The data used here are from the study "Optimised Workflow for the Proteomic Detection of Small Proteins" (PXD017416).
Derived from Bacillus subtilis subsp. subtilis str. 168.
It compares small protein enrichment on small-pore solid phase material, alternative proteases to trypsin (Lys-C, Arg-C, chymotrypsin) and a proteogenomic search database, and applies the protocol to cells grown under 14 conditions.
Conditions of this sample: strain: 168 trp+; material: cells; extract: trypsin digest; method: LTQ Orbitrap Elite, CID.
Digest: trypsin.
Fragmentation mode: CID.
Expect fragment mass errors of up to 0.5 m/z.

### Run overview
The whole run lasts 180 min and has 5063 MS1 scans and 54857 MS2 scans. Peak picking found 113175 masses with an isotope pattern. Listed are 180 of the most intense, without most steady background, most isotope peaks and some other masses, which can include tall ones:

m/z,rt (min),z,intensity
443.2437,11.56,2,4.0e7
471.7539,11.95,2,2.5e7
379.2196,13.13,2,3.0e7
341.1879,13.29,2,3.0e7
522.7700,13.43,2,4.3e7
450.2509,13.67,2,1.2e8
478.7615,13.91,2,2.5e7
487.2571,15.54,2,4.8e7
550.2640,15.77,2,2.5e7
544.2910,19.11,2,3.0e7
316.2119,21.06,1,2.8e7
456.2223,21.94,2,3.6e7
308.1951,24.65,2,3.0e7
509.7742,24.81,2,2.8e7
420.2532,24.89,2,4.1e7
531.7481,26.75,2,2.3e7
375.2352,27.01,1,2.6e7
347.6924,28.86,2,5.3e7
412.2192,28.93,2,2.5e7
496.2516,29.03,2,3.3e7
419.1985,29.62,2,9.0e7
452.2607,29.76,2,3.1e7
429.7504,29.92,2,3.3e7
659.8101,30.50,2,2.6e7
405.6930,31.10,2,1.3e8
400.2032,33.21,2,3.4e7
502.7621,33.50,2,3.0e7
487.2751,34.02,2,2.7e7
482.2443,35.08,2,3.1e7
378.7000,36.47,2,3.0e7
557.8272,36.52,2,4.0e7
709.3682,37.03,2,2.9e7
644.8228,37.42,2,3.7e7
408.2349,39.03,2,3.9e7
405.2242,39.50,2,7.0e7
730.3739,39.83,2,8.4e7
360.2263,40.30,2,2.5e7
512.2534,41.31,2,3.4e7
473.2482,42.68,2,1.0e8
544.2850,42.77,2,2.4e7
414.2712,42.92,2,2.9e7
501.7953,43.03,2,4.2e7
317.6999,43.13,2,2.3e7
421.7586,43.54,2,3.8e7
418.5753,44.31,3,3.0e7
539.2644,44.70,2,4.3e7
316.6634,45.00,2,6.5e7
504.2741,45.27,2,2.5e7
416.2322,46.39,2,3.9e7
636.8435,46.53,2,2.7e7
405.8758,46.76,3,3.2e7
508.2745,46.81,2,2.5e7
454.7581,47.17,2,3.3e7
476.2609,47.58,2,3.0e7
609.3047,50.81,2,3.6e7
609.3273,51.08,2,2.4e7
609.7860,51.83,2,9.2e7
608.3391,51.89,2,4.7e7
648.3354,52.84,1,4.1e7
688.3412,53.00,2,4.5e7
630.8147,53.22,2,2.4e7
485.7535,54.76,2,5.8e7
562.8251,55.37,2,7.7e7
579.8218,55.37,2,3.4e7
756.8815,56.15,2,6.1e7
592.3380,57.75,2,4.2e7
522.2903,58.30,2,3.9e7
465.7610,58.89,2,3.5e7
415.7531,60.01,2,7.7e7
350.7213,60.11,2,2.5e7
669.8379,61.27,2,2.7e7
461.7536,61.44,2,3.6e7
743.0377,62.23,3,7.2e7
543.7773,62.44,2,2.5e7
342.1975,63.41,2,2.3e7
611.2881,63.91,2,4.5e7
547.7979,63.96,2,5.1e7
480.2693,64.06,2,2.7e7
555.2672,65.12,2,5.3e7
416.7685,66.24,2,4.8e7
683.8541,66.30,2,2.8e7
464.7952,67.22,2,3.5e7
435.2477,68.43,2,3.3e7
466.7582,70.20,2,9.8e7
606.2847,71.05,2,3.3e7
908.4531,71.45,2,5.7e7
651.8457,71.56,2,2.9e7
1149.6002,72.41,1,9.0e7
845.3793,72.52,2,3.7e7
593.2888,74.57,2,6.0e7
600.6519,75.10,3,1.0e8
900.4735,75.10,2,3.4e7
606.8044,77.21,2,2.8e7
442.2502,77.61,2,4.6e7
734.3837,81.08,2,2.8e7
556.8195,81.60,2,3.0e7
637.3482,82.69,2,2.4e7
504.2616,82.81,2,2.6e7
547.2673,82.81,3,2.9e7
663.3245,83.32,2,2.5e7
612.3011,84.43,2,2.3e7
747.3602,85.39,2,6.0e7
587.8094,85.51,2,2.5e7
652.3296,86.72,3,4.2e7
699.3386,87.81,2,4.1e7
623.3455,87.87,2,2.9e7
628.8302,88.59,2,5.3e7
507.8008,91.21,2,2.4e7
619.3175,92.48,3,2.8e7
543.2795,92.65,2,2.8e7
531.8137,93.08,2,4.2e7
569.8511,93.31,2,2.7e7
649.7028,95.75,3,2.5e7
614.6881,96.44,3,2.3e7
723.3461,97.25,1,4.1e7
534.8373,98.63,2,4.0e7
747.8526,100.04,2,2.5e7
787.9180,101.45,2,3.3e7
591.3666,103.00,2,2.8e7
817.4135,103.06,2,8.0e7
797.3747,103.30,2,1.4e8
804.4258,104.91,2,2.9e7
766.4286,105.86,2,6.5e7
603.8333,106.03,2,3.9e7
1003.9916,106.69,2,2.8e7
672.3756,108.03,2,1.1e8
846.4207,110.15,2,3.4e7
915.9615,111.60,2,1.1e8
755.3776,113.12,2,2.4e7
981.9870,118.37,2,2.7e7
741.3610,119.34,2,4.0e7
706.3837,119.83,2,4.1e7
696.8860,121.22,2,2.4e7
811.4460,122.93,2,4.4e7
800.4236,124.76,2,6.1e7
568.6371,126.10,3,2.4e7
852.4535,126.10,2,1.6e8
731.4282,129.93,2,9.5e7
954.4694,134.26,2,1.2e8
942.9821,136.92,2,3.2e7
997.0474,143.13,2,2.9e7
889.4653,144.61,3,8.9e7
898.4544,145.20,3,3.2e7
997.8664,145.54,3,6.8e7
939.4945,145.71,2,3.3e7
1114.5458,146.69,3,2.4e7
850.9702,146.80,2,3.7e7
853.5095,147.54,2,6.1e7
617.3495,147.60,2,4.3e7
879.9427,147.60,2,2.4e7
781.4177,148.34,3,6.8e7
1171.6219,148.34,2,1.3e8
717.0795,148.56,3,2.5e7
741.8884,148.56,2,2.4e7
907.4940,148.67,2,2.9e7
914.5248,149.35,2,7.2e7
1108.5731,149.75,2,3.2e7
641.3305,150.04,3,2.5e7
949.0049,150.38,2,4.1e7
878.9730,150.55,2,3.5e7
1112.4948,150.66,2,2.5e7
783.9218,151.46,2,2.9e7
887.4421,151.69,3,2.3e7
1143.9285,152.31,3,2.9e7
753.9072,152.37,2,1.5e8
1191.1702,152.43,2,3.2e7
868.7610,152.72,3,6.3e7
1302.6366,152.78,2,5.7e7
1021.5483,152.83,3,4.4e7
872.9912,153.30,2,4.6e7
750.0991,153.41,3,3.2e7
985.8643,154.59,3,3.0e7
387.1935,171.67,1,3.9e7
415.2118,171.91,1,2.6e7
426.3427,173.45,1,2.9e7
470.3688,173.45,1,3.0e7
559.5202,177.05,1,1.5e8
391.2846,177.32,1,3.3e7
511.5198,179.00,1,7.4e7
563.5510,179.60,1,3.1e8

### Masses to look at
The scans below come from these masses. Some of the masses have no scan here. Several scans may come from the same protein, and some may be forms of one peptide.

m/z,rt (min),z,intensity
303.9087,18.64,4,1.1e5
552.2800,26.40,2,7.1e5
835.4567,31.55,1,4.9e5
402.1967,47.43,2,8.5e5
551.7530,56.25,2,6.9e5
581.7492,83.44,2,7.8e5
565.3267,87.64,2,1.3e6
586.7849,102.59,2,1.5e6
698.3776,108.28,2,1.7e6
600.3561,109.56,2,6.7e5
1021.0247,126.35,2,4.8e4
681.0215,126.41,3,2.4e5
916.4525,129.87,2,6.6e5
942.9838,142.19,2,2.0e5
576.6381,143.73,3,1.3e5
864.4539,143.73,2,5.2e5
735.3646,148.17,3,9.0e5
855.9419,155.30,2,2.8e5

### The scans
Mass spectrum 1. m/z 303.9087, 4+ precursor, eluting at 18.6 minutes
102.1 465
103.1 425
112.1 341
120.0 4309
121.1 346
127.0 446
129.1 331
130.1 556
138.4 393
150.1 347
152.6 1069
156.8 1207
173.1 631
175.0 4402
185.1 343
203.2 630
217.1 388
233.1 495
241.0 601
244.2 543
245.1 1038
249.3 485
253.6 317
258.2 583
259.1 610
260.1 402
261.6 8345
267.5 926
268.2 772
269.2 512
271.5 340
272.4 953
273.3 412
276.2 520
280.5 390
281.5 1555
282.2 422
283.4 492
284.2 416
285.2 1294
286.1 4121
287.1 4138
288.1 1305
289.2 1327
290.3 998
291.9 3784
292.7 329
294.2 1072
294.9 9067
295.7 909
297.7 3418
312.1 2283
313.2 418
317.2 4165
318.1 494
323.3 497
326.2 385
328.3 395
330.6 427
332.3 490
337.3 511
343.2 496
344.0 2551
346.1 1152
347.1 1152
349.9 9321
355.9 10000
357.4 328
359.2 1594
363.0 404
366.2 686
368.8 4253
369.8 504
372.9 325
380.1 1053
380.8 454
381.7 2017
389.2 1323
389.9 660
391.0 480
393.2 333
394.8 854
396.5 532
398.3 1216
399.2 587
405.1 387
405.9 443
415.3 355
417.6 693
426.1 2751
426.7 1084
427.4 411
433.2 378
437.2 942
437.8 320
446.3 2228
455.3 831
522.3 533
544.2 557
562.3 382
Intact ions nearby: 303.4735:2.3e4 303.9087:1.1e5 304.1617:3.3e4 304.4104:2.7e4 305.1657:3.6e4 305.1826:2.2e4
Identified fragments: {"y1 +R": 175.0, "y2 +H": 312.1, "y2^2": 156.8, "y4 +PI": 522.3, "y4^2": 261.6, "y7^2 +EEE": 455.3, "y8^3 +R": 355.9, "b2^2 +FR": 152.6, "b3 +E": 433.2, "b4 +E": 562.3, "b5^2 +E": 346.1, "b6^2 +P": 394.8, "y2-H2O": 294.2, "F immonium": 120.0}
Matches:
1) FREEEPIHR	confident, 99%
Protein: Polyketide biosynthesis cytochrome P450 PksS (pksS, O31785)

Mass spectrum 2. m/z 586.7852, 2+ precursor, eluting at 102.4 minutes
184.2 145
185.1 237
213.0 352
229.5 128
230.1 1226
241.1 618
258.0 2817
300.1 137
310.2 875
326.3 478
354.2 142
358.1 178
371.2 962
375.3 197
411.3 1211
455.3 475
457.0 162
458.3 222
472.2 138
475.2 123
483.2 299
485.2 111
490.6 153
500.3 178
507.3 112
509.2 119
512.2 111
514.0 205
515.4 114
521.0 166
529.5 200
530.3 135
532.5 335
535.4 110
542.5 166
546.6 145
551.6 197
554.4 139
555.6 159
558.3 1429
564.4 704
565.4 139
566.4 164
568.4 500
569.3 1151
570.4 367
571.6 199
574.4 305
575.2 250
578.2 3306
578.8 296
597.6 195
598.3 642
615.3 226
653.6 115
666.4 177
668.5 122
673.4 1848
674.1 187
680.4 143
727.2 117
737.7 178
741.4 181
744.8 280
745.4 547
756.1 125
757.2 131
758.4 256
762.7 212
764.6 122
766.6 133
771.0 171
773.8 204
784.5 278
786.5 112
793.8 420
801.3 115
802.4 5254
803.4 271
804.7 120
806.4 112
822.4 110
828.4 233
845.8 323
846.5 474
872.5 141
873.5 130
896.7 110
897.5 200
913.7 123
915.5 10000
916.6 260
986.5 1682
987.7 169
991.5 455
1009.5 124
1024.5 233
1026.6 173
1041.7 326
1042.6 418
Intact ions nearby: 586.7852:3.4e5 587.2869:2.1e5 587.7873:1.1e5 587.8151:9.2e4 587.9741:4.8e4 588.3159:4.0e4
Identified fragments: {"y2 +YK": 310.2, "y3 +T": 411.3, "y4 +F": 558.3, "y5 +D": 673.4, "y6 +E": 802.4, "y7 +I": 915.5, "y7^2": 458.3, "y8 +A": 986.5, "b2 +WA": 258.0, "b3 +I": 371.2, "b5 +ED": 615.3, "b2-NH3": 241.1, "a2": 230.1, "prec-H2O^2": 578.2, "y6 isotope": 803.4, "y7 isotope": 916.6, "y8 isotope": 987.7}
Matches:
1) WAIEDFTYK	confident, 99%
Protein: Polyketide biosynthesis cytochrome P450 PksS (pksS, O31785)

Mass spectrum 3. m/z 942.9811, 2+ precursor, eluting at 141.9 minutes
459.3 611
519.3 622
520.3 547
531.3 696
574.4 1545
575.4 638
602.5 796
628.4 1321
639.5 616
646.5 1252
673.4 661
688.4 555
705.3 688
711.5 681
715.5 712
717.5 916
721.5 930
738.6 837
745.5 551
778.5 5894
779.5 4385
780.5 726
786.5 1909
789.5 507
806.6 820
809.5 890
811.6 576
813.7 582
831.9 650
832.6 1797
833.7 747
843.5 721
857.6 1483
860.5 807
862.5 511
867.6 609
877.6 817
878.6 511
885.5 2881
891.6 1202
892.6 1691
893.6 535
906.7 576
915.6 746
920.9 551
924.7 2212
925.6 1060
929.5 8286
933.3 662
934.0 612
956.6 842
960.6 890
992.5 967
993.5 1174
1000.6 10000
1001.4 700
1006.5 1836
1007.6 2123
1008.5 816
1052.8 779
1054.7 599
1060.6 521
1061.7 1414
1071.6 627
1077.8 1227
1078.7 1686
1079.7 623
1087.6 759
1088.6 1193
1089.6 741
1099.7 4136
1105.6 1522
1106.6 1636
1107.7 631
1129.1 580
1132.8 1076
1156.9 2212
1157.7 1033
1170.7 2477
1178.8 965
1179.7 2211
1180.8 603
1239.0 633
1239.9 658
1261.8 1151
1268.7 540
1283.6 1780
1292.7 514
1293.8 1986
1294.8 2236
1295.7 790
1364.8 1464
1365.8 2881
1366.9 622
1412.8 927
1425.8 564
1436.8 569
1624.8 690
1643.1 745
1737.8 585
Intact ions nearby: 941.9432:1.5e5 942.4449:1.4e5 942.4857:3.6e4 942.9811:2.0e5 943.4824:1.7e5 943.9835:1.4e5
Identified fragments: {"y5": 717.5, "y6 +D": 832.6, "y7 +P": 929.5, "y8 +A": 1000.6, "y9 +V": 1099.7, "y10 +A": 1170.7, "y12 +EL": 1412.8, "b6": 715.5, "b7 +A": 786.5, "b8 +V": 885.5, "b9 +A": 956.6, "b12 +PDD": 1283.6, "y15-H2O^2": 860.5, "b8-H2O": 867.6, "a5": 574.4, "a8": 857.6, "prec-H2O^2": 934.0, "y6 isotope": 833.7}
Matches:
1) FPDIELAVAPDDIQWR	confident, 99%
Protein: Polyketide biosynthesis cytochrome P450 PksS (pksS, O31785)

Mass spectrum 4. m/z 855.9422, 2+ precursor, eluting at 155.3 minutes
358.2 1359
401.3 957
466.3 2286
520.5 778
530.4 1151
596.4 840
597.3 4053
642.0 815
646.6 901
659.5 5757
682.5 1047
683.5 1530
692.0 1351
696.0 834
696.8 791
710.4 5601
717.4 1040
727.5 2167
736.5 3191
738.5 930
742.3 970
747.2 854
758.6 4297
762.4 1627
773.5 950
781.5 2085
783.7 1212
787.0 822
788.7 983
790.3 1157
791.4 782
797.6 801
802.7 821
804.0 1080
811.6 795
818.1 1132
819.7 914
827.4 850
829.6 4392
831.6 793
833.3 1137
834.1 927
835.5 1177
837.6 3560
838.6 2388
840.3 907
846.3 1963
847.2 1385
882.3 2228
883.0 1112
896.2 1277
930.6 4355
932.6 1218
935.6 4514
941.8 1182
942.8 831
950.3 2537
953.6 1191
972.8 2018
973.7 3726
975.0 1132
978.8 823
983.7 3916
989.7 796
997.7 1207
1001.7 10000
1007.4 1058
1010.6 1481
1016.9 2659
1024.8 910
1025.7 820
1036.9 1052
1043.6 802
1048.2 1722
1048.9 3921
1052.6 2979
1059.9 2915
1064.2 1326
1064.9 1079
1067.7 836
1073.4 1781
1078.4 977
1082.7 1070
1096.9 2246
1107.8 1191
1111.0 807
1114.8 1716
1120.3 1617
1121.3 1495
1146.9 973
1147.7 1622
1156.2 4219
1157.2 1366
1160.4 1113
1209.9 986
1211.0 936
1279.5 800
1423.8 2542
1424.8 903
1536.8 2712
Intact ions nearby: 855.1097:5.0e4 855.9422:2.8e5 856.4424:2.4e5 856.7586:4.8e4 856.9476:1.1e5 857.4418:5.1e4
Identified fragments: {"y3 +LLR": 401.3, "y4 +E": 530.4, "y5 +E": 659.5, "y6 +V": 758.6, "y7 +A": 829.6, "y8 +T": 930.6, "y9 +A": 1001.7, "y10 +I": 1114.8, "y13^2 +PEM": 736.5, "b4": 466.3, "b5 +M": 597.3, "b6 +I": 710.4, "b7 +A": 781.5, "b9 +TA": 953.6, "b10 +V": 1052.6, "b13 +EEL": 1423.8, "b14 +L": 1536.8, "y7-H2O": 811.6, "b9-H2O": 935.6, "b13 isotope": 1424.8}
Matches:
1) [Gln->pyro-Glu]-QQPEMIATAVEELLR	confident, 99%
Protein: Polyketide biosynthesis cytochrome P450 PksS (pksS, O31785)

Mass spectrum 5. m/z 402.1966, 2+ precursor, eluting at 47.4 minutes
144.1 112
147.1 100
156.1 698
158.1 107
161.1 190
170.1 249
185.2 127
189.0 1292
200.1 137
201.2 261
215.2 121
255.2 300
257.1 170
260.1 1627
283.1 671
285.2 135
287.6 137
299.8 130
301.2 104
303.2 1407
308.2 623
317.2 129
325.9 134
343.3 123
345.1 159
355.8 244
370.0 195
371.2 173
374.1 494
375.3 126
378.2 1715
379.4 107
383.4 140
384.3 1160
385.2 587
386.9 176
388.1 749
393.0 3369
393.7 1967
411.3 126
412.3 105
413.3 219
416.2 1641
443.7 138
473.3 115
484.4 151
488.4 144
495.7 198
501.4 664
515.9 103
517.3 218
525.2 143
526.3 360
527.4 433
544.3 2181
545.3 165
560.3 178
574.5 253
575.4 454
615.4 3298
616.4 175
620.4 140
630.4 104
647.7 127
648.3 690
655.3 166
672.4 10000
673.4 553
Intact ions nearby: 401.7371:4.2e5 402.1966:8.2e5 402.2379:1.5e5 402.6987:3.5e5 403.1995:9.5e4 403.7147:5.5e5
Identified fragments: none made
Matches: none found

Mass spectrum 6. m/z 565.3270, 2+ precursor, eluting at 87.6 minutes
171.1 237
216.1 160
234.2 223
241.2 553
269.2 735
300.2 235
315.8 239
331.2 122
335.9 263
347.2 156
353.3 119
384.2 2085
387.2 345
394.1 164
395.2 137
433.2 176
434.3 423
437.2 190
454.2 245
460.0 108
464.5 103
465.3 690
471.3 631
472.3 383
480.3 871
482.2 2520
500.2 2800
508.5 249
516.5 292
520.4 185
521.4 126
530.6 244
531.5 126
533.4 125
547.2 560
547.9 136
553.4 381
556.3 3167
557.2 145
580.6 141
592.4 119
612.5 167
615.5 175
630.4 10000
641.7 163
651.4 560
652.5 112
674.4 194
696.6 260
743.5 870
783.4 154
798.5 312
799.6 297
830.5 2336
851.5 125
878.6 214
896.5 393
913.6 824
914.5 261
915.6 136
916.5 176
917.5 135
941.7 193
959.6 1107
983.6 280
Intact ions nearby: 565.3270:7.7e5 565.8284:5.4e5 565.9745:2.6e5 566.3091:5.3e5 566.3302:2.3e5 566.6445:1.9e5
Identified fragments: {"y2 +SK": 234.2, "y4 +SL": 434.3, "y6 +PV": 630.4, "y6^2": 315.8, "y7 +L": 743.5, "y8 +S": 830.5, "y9 +E": 959.6, "y9^2": 480.3, "b2 +GL": 171.1, "b3 +E": 300.2, "b4 +S": 387.2, "b5 +L": 500.2, "b7 +PV": 696.6, "b9 +SL": 896.5, "b10 +S": 983.6, "y9-H2O^2": 471.3, "b5-H2O": 482.2, "b9-H2O": 878.6, "prec-H2O^2": 556.3}
Matches:
1) GLESLPVSLSK	confident, 99%
Protein: Polyketide biosynthesis cytochrome P450 PksS (pksS, O31785)

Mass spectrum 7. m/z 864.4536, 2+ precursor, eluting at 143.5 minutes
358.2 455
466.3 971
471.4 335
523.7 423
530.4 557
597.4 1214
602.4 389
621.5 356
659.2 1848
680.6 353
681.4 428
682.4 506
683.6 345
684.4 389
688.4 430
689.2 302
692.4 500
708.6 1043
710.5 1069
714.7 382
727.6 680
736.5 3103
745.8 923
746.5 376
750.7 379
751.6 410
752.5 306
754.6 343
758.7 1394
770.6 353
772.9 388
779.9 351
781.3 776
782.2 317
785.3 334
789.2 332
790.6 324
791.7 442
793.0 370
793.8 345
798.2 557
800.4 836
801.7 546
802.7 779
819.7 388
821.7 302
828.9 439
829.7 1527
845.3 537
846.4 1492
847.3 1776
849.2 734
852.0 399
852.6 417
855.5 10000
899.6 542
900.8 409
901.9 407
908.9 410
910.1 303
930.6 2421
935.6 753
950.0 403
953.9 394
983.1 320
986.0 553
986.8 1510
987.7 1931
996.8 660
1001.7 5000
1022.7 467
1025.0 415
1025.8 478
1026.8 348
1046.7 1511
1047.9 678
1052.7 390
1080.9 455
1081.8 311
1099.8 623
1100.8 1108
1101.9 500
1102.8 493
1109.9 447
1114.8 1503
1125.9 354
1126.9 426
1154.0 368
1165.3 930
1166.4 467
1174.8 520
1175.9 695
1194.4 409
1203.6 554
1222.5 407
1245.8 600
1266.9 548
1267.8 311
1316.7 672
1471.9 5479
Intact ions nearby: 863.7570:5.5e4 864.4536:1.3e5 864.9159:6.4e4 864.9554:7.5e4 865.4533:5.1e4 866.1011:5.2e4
Relative to scan 4, this peptide measures about 17.02 Da heavier. Shared peaks include scan 4's y4, y6, y7, y8, y9, y10 and y13^2.
Identified fragments: {"y4": 530.4, "y6 +VE": 758.7, "y7 +A": 829.7, "y8 +T": 930.6, "y9 +A": 1001.7, "y10 +I": 1114.8, "y11 +M": 1245.8, "y13 +PE": 1471.9, "y13^2": 736.5, "y14^2 +Q": 800.4, "b8": 899.6, "b4-NH3": 466.3, "b5-NH3": 597.4, "b6-NH3": 710.5, "b10-NH3": 1052.7, "prec-H2O^2": 855.5}
Matches:
1) QQPEMIATAVEELLR	confident, 99%
Protein: Polyketide biosynthesis cytochrome P450 PksS (pksS, O31785)

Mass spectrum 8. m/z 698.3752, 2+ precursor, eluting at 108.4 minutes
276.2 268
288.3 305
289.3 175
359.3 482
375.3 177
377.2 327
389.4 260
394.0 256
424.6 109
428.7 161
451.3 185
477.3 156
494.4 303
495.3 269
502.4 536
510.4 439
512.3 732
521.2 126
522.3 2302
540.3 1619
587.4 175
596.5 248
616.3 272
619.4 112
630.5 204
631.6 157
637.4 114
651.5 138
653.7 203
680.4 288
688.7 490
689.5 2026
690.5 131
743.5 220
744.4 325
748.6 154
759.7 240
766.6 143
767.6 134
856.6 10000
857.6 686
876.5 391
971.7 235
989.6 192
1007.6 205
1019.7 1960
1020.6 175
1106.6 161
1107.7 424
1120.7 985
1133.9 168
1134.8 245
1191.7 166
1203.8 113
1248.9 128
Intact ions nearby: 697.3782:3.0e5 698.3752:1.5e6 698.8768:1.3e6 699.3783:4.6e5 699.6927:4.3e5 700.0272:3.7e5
Identified fragments: {"y3 +ITR": 389.4, "y4 +L": 502.4, "y5 +W": 688.7, "y6 +A": 759.7, "y7 +P": 856.6, "y8 +Y": 1019.7, "y8^2": 510.4, "y9 +T": 1120.7, "y10^2 +A": 596.5, "b4": 377.2, "b5 +Y": 540.3, "b6 +P": 637.4, "b9 +AWL": 1007.6, "b4-H2O": 359.3, "b5-H2O": 522.3, "b8-H2O": 876.5, "b9-H2O": 989.6, "a5": 512.3, "a7": 680.4, "prec-H2O^2": 689.5, "y7 isotope": 857.6, "y8 isotope": 1020.6}
Matches:
1) FGATYPAWLITR	confident, 99%
Protein: Polyketide biosynthesis cytochrome P450 PksS (pksS, O31785)

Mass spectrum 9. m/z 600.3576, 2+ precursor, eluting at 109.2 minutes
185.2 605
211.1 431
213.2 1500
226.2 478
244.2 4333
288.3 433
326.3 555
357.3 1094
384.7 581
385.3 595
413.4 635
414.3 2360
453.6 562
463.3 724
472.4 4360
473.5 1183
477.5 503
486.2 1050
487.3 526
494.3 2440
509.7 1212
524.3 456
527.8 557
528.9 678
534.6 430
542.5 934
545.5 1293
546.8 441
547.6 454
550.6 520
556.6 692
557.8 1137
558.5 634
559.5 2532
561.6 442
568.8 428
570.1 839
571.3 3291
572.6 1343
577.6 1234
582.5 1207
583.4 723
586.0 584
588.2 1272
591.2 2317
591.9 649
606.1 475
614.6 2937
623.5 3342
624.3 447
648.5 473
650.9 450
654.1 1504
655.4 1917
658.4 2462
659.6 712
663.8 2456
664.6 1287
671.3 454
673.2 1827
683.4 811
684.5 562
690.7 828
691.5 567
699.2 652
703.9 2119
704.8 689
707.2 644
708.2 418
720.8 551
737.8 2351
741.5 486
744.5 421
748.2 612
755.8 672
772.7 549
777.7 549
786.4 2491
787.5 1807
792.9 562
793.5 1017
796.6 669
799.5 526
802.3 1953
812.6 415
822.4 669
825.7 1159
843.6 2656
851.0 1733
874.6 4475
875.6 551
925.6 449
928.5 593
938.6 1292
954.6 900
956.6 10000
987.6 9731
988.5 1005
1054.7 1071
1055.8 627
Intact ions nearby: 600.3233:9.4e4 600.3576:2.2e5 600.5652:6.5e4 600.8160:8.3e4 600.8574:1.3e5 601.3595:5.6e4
Identified fragments: {"y2 +PK": 244.2, "y3 +I": 357.3, "y4 +G": 414.3, "y5 +M": 545.5, "y6 +L": 658.4, "y7 +E": 787.5, "y8 +S": 874.6, "y9 +I": 987.6, "y9^2": 494.3, "b2 +IV": 213.2, "b3 +I": 326.3, "b4 +S": 413.4, "b5 +E": 542.5, "b6 +L": 655.4, "b7 +M": 786.4, "b8 +G": 843.6, "b9 +I": 956.6, "y2-H2O": 226.2, "b5-H2O": 524.3, "b9-H2O": 938.6, "a2": 185.2, "a4": 385.3, "y6 isotope": 659.6, "y8 isotope": 875.6, "y9 isotope": 988.5}
Matches:
1) IVISELMGIPK	confident, 99%
Protein: Polyketide biosynthesis cytochrome P450 PksS (pksS, O31785)

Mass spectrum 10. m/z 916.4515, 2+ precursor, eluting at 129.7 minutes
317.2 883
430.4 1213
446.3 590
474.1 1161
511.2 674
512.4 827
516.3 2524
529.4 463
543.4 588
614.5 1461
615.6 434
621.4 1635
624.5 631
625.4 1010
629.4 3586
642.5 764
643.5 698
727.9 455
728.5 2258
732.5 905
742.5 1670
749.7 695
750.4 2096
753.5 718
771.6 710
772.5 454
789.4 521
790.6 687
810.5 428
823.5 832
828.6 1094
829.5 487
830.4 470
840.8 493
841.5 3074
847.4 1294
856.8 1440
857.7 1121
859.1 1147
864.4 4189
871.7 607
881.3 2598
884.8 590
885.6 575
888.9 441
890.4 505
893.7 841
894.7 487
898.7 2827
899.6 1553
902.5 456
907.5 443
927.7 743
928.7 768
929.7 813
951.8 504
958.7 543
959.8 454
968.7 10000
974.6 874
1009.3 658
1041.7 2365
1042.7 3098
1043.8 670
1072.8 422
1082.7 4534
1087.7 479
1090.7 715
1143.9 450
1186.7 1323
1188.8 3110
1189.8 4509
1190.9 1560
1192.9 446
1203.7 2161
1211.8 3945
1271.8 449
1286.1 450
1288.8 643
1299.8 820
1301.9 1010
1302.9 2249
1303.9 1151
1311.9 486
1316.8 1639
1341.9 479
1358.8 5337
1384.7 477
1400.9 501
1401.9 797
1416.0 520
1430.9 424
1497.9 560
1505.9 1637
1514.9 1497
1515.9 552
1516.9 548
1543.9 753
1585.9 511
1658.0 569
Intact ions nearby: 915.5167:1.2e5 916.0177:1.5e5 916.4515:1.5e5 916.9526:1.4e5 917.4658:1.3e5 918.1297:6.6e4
Identified fragments: {"y4": 516.3, "y5 +L": 629.4, "y6 +I": 742.5, "y7 +E": 871.7, "y8 +P": 968.7, "y9 +N": 1082.7, "y10 +E": 1211.8, "y11 +F": 1358.8, "y12 +F": 1505.9, "y12^2": 753.5, "y13^2 +N": 810.5, "y14^2 +P": 859.1, "b4": 474.1, "b5 +F": 621.4, "b6 +E": 750.4, "b7 +N": 864.4, "b9 +PE": 1090.7, "b10 +I": 1203.7, "b11 +L": 1316.8, "b12 +N": 1430.9, "b13 +I": 1543.9, "b14 +N": 1658.0, "b6-H2O": 732.5, "b7-NH3": 847.4, "a4": 446.3, "a11": 1288.8, "prec-H2O^2": 907.5}
Matches:
1) DPNFFENPEILNINR	confident, 99%
Protein: Polyketide biosynthesis cytochrome P450 PksS (pksS, O31785)

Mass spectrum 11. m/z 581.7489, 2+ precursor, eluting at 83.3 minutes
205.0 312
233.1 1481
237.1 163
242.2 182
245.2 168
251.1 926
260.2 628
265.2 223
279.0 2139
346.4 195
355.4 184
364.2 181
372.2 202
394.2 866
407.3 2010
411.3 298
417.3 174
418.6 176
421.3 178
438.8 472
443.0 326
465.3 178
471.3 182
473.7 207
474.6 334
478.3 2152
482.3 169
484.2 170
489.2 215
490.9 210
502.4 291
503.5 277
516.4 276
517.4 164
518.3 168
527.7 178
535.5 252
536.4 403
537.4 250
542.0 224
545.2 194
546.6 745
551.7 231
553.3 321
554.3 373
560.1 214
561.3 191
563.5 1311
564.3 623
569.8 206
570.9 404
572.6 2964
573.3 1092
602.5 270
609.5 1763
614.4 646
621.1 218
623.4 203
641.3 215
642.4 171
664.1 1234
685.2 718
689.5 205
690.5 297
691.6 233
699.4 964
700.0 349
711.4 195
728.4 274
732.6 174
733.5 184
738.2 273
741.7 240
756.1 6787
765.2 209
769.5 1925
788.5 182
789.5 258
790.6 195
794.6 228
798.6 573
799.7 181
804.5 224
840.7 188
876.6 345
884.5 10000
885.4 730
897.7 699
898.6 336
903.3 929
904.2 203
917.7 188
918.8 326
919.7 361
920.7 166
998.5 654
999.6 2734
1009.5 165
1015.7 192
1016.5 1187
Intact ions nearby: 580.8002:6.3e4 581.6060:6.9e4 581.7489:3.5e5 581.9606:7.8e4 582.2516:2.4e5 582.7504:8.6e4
Identified fragments: {"y2 +LK": 260.2, "y3 +F": 407.3, "y4 +A": 478.3, "y5 +M": 609.5, "y6 +C[Carbamidomethyl]": 769.5, "y7 +D": 884.5, "y8 +D": 999.6, "b2 +YD": 279.0, "b3 +D": 394.2, "b4 +C[Carbamidomethyl]": 554.3, "b5 +M": 685.2, "b6 +A": 756.1, "b7 +F": 903.3, "b8 +L": 1016.5, "b6-H2O": 738.2, "b8-H2O": 998.5, "a2": 251.1, "prec-H2O^2": 572.6, "b7 isotope": 904.2}
Matches:
1) YDDC[Carbamidomethyl]MAFLK	confident, 99%
Protein: Polyketide biosynthesis cytochrome P450 PksS (pksS, O31785)

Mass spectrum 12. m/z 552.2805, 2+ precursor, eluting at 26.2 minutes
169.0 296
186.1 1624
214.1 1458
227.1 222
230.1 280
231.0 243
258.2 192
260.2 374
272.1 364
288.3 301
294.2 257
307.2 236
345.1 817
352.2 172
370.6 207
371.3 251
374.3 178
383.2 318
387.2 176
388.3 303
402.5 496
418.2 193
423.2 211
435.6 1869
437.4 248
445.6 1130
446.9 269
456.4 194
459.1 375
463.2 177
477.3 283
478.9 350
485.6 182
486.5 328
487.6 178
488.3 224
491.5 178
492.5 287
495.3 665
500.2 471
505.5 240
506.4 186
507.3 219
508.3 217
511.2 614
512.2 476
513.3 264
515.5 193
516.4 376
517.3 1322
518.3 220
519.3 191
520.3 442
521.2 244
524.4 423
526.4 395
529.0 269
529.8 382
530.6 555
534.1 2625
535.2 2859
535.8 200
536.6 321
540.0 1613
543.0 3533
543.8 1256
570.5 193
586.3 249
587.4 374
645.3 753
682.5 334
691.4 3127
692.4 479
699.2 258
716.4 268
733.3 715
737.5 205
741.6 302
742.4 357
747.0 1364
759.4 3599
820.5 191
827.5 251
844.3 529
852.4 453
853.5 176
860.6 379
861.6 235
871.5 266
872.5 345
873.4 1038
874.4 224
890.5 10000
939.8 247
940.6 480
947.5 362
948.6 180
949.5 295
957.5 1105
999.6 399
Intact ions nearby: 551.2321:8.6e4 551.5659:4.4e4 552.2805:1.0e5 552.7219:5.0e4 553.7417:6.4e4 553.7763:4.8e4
Identified fragments: {"y2 +IK": 260.2, "y3 +Q": 388.3, "y4 +E": 517.3, "y5 +Q": 645.3, "y6 +N": 759.4, "y7 +M": 890.5, "y7^2": 445.6, "b2 +NV": 214.1, "b3 +M": 345.1, "b5 +NQ": 587.4, "b6 +E": 716.4, "b7 +Q": 844.3, "b8 +I": 957.5, "y4-NH3": 500.2, "y6-NH3": 742.4, "y7-NH3": 873.4, "b6-NH3": 699.2, "a2": 186.1, "prec-H2O^2": 543.0, "y4 isotope": 518.3, "y7-NH3 isotope": 874.4}
Matches:
1) NVMNQEQIK	confident, 99%
Protein: Polyketide biosynthesis cytochrome P450 PksS (pksS, O31785)

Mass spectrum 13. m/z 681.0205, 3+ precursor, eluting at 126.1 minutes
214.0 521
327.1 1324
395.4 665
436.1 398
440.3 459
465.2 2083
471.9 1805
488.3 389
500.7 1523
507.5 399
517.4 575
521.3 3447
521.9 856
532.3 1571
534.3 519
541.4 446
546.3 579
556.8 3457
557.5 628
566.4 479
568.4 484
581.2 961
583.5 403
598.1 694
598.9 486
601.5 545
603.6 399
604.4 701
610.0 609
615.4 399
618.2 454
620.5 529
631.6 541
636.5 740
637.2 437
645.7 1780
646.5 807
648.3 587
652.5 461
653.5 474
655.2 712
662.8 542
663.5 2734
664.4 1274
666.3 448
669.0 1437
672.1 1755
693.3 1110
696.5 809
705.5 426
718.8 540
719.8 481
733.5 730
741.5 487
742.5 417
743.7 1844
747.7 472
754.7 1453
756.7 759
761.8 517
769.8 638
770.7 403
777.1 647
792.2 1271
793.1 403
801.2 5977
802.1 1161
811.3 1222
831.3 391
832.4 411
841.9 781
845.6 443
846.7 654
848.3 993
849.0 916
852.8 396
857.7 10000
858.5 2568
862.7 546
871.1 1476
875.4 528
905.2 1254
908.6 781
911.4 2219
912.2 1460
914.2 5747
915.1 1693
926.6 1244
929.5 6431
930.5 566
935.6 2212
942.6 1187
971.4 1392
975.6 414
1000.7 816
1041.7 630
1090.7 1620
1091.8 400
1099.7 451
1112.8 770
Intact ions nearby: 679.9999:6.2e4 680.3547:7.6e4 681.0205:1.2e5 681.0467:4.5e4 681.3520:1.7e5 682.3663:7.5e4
Relative to scan 3, this peptide measures about 156.09 Da heavier. The peaks in common include that scan's y6, y7, y8 and y9. Shifted by that mass: that scan's b7 to 942.6 (b8 here), b8 to 1041.7 (b9 here).
Identified fragments: {"y6": 832.4, "y7 +P": 929.5, "y7^2": 465.2, "y8 +A": 1000.7, "y8^2": 500.7, "y9 +V": 1099.7, "b8": 942.6, "b8^2": 471.9, "b9 +V": 1041.7, "b9^2": 521.3, "b10^2 +A": 556.8, "y7-H2O": 911.4, "y7 isotope": 930.5}
Matches:
1) RFPDIELAVAPDDIQWR	fairly confident, 90%
Protein: Polyketide biosynthesis cytochrome P450 PksS (pksS, O31785)

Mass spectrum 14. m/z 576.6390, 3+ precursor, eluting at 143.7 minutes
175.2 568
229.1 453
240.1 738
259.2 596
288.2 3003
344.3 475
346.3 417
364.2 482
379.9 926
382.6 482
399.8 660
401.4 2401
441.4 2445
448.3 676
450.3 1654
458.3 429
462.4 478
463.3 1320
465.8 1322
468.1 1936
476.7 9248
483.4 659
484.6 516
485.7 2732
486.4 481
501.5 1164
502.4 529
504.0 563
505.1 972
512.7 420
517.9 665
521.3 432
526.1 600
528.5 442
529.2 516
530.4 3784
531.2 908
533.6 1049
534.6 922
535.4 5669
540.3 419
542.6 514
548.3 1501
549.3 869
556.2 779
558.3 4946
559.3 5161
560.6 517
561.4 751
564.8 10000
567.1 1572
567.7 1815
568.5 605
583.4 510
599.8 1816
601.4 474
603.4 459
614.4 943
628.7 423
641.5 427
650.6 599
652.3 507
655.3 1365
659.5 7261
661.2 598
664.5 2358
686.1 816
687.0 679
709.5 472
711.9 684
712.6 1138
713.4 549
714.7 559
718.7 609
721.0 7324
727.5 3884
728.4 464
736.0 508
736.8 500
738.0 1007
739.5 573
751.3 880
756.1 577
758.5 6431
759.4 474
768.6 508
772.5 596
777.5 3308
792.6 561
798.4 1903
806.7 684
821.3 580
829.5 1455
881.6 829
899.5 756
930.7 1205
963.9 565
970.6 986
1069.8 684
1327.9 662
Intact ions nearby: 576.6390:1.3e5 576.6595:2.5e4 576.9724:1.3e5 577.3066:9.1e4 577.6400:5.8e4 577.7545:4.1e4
The same neutral mass as scan 7, in a different charge state and at about the same time. Shared peaks include that scan's b8, y4, y6, y7 and y8.
Identified fragments: {"y1 +R": 175.2, "y2 +L": 288.2, "y3 +L": 401.4, "y4 +E": 530.4, "y5 +E": 659.5, "y6 +V": 758.5, "y6^2": 379.9, "y7 +A": 829.5, "y8 +T": 930.7, "y8^2": 465.8, "y9^2 +A": 501.5, "b4": 483.4, "b7 +MIA": 798.4, "b7^2": 399.8, "b8 +T": 899.5, "b8^2": 450.3, "b9 +A": 970.6, "b9^2": 485.7, "b10^2 +V": 535.4, "b11^2 +E": 599.8, "b12^2 +E": 664.5, "b13^2 +L": 721.0, "b14^2 +L": 777.5, "y5-H2O": 641.5, "b2-NH3": 240.1, "b6-H2O": 709.5, "b8-H2O": 881.6, "b8-H2O^2": 441.4, "b9-H2O^2": 476.7, "b12-H2O^2": 655.3, "a2": 229.1, "b5 or y11-H2O^2": 614.4, "b6 or y13-H2O^2": 727.5, "y4 isotope": 531.2, "y6 isotope": 759.4}
Matches:
1) QQPEMIATAVEELLR	confident, 99%
Protein: Polyketide biosynthesis cytochrome P450 PksS (pksS, O31785)

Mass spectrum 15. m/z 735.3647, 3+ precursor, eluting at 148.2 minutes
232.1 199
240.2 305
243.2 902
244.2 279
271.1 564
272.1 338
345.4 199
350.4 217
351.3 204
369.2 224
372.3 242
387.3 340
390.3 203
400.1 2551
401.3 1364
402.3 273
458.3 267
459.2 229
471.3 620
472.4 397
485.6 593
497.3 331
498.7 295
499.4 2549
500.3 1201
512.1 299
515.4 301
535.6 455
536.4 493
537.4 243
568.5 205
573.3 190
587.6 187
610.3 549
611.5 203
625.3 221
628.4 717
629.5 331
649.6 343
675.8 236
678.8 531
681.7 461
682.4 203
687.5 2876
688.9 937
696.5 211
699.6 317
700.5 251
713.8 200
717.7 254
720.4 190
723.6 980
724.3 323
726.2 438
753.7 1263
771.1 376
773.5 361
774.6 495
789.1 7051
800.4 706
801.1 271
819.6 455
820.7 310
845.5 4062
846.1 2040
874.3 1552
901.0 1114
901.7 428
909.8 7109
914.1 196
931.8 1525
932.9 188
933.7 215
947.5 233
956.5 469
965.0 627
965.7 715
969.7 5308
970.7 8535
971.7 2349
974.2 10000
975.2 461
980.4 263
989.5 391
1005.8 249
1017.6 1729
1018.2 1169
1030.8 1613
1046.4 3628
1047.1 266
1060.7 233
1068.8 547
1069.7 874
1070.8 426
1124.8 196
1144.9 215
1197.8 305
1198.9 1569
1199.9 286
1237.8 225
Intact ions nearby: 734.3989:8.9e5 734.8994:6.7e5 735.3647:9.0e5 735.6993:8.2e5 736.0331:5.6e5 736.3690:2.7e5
Identified fragments: {"y9^2": 568.5, "y11^2 +QL": 688.9, "y12^2 +E": 753.7, "y13^2 +A": 789.1, "y14^2 +I": 845.5, "y15^2 +Q": 909.8, "y16^2 +E": 974.2, "y17^2 +I": 1030.8, "y17^3": 687.5, "b4": 387.3, "b6 +QI": 628.4, "b9 +AEQ": 956.5, "b10 +L": 1069.7, "y2-H2O": 243.2, "b4-H2O": 369.2, "b6-H2O": 610.3, "b6-H2O isotope": 611.5, "b6 isotope": 629.5, "b10 isotope": 1070.8}
Matches:
1) GSIEQIAEQLLDEMEKENK	confident, 99%
Protein: Polyketide biosynthesis cytochrome P450 PksS (pksS, O31785)

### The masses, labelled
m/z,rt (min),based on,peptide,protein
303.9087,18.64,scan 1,FREEEPIHR,pksS
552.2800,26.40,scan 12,NVMNQEQIK,pksS
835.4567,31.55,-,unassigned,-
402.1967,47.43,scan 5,unassigned,-
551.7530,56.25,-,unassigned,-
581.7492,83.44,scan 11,YDDC[Carbamidomethyl]MAFLK,pksS
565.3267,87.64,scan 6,GLESLPVSLSK,pksS
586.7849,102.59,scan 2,WAIEDFTYK,pksS
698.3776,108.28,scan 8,FGATYPAWLITR,pksS
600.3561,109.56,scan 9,IVISELMGIPK,pksS
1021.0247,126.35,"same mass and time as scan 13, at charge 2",RFPDIELAVAPDDIQWR,pksS
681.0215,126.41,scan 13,RFPDIELAVAPDDIQWR,pksS
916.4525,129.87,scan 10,DPNFFENPEILNINR,pksS
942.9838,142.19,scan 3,FPDIELAVAPDDIQWR,pksS
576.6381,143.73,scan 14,QQPEMIATAVEELLR,pksS
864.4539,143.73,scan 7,QQPEMIATAVEELLR,pksS
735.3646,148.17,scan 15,GSIEQIAEQLLDEMEKENK,pksS
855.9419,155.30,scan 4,[Gln->pyro-Glu]-QQPEMIATAVEELLR,pksS

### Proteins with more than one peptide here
- Scans 1, 2, 3, 4, 6, 7, 8, 9, 10, 11, 12, 13, 14 and 15: 12 peptides of Polyketide biosynthesis cytochrome P450 PksS (pksS, O31785). These scans cover residues 24-32, 38-58, 68-76, 120-138, 152-162, 269-283, 295-303, 323-337, 372-388 and 395-405 of its 405 residues.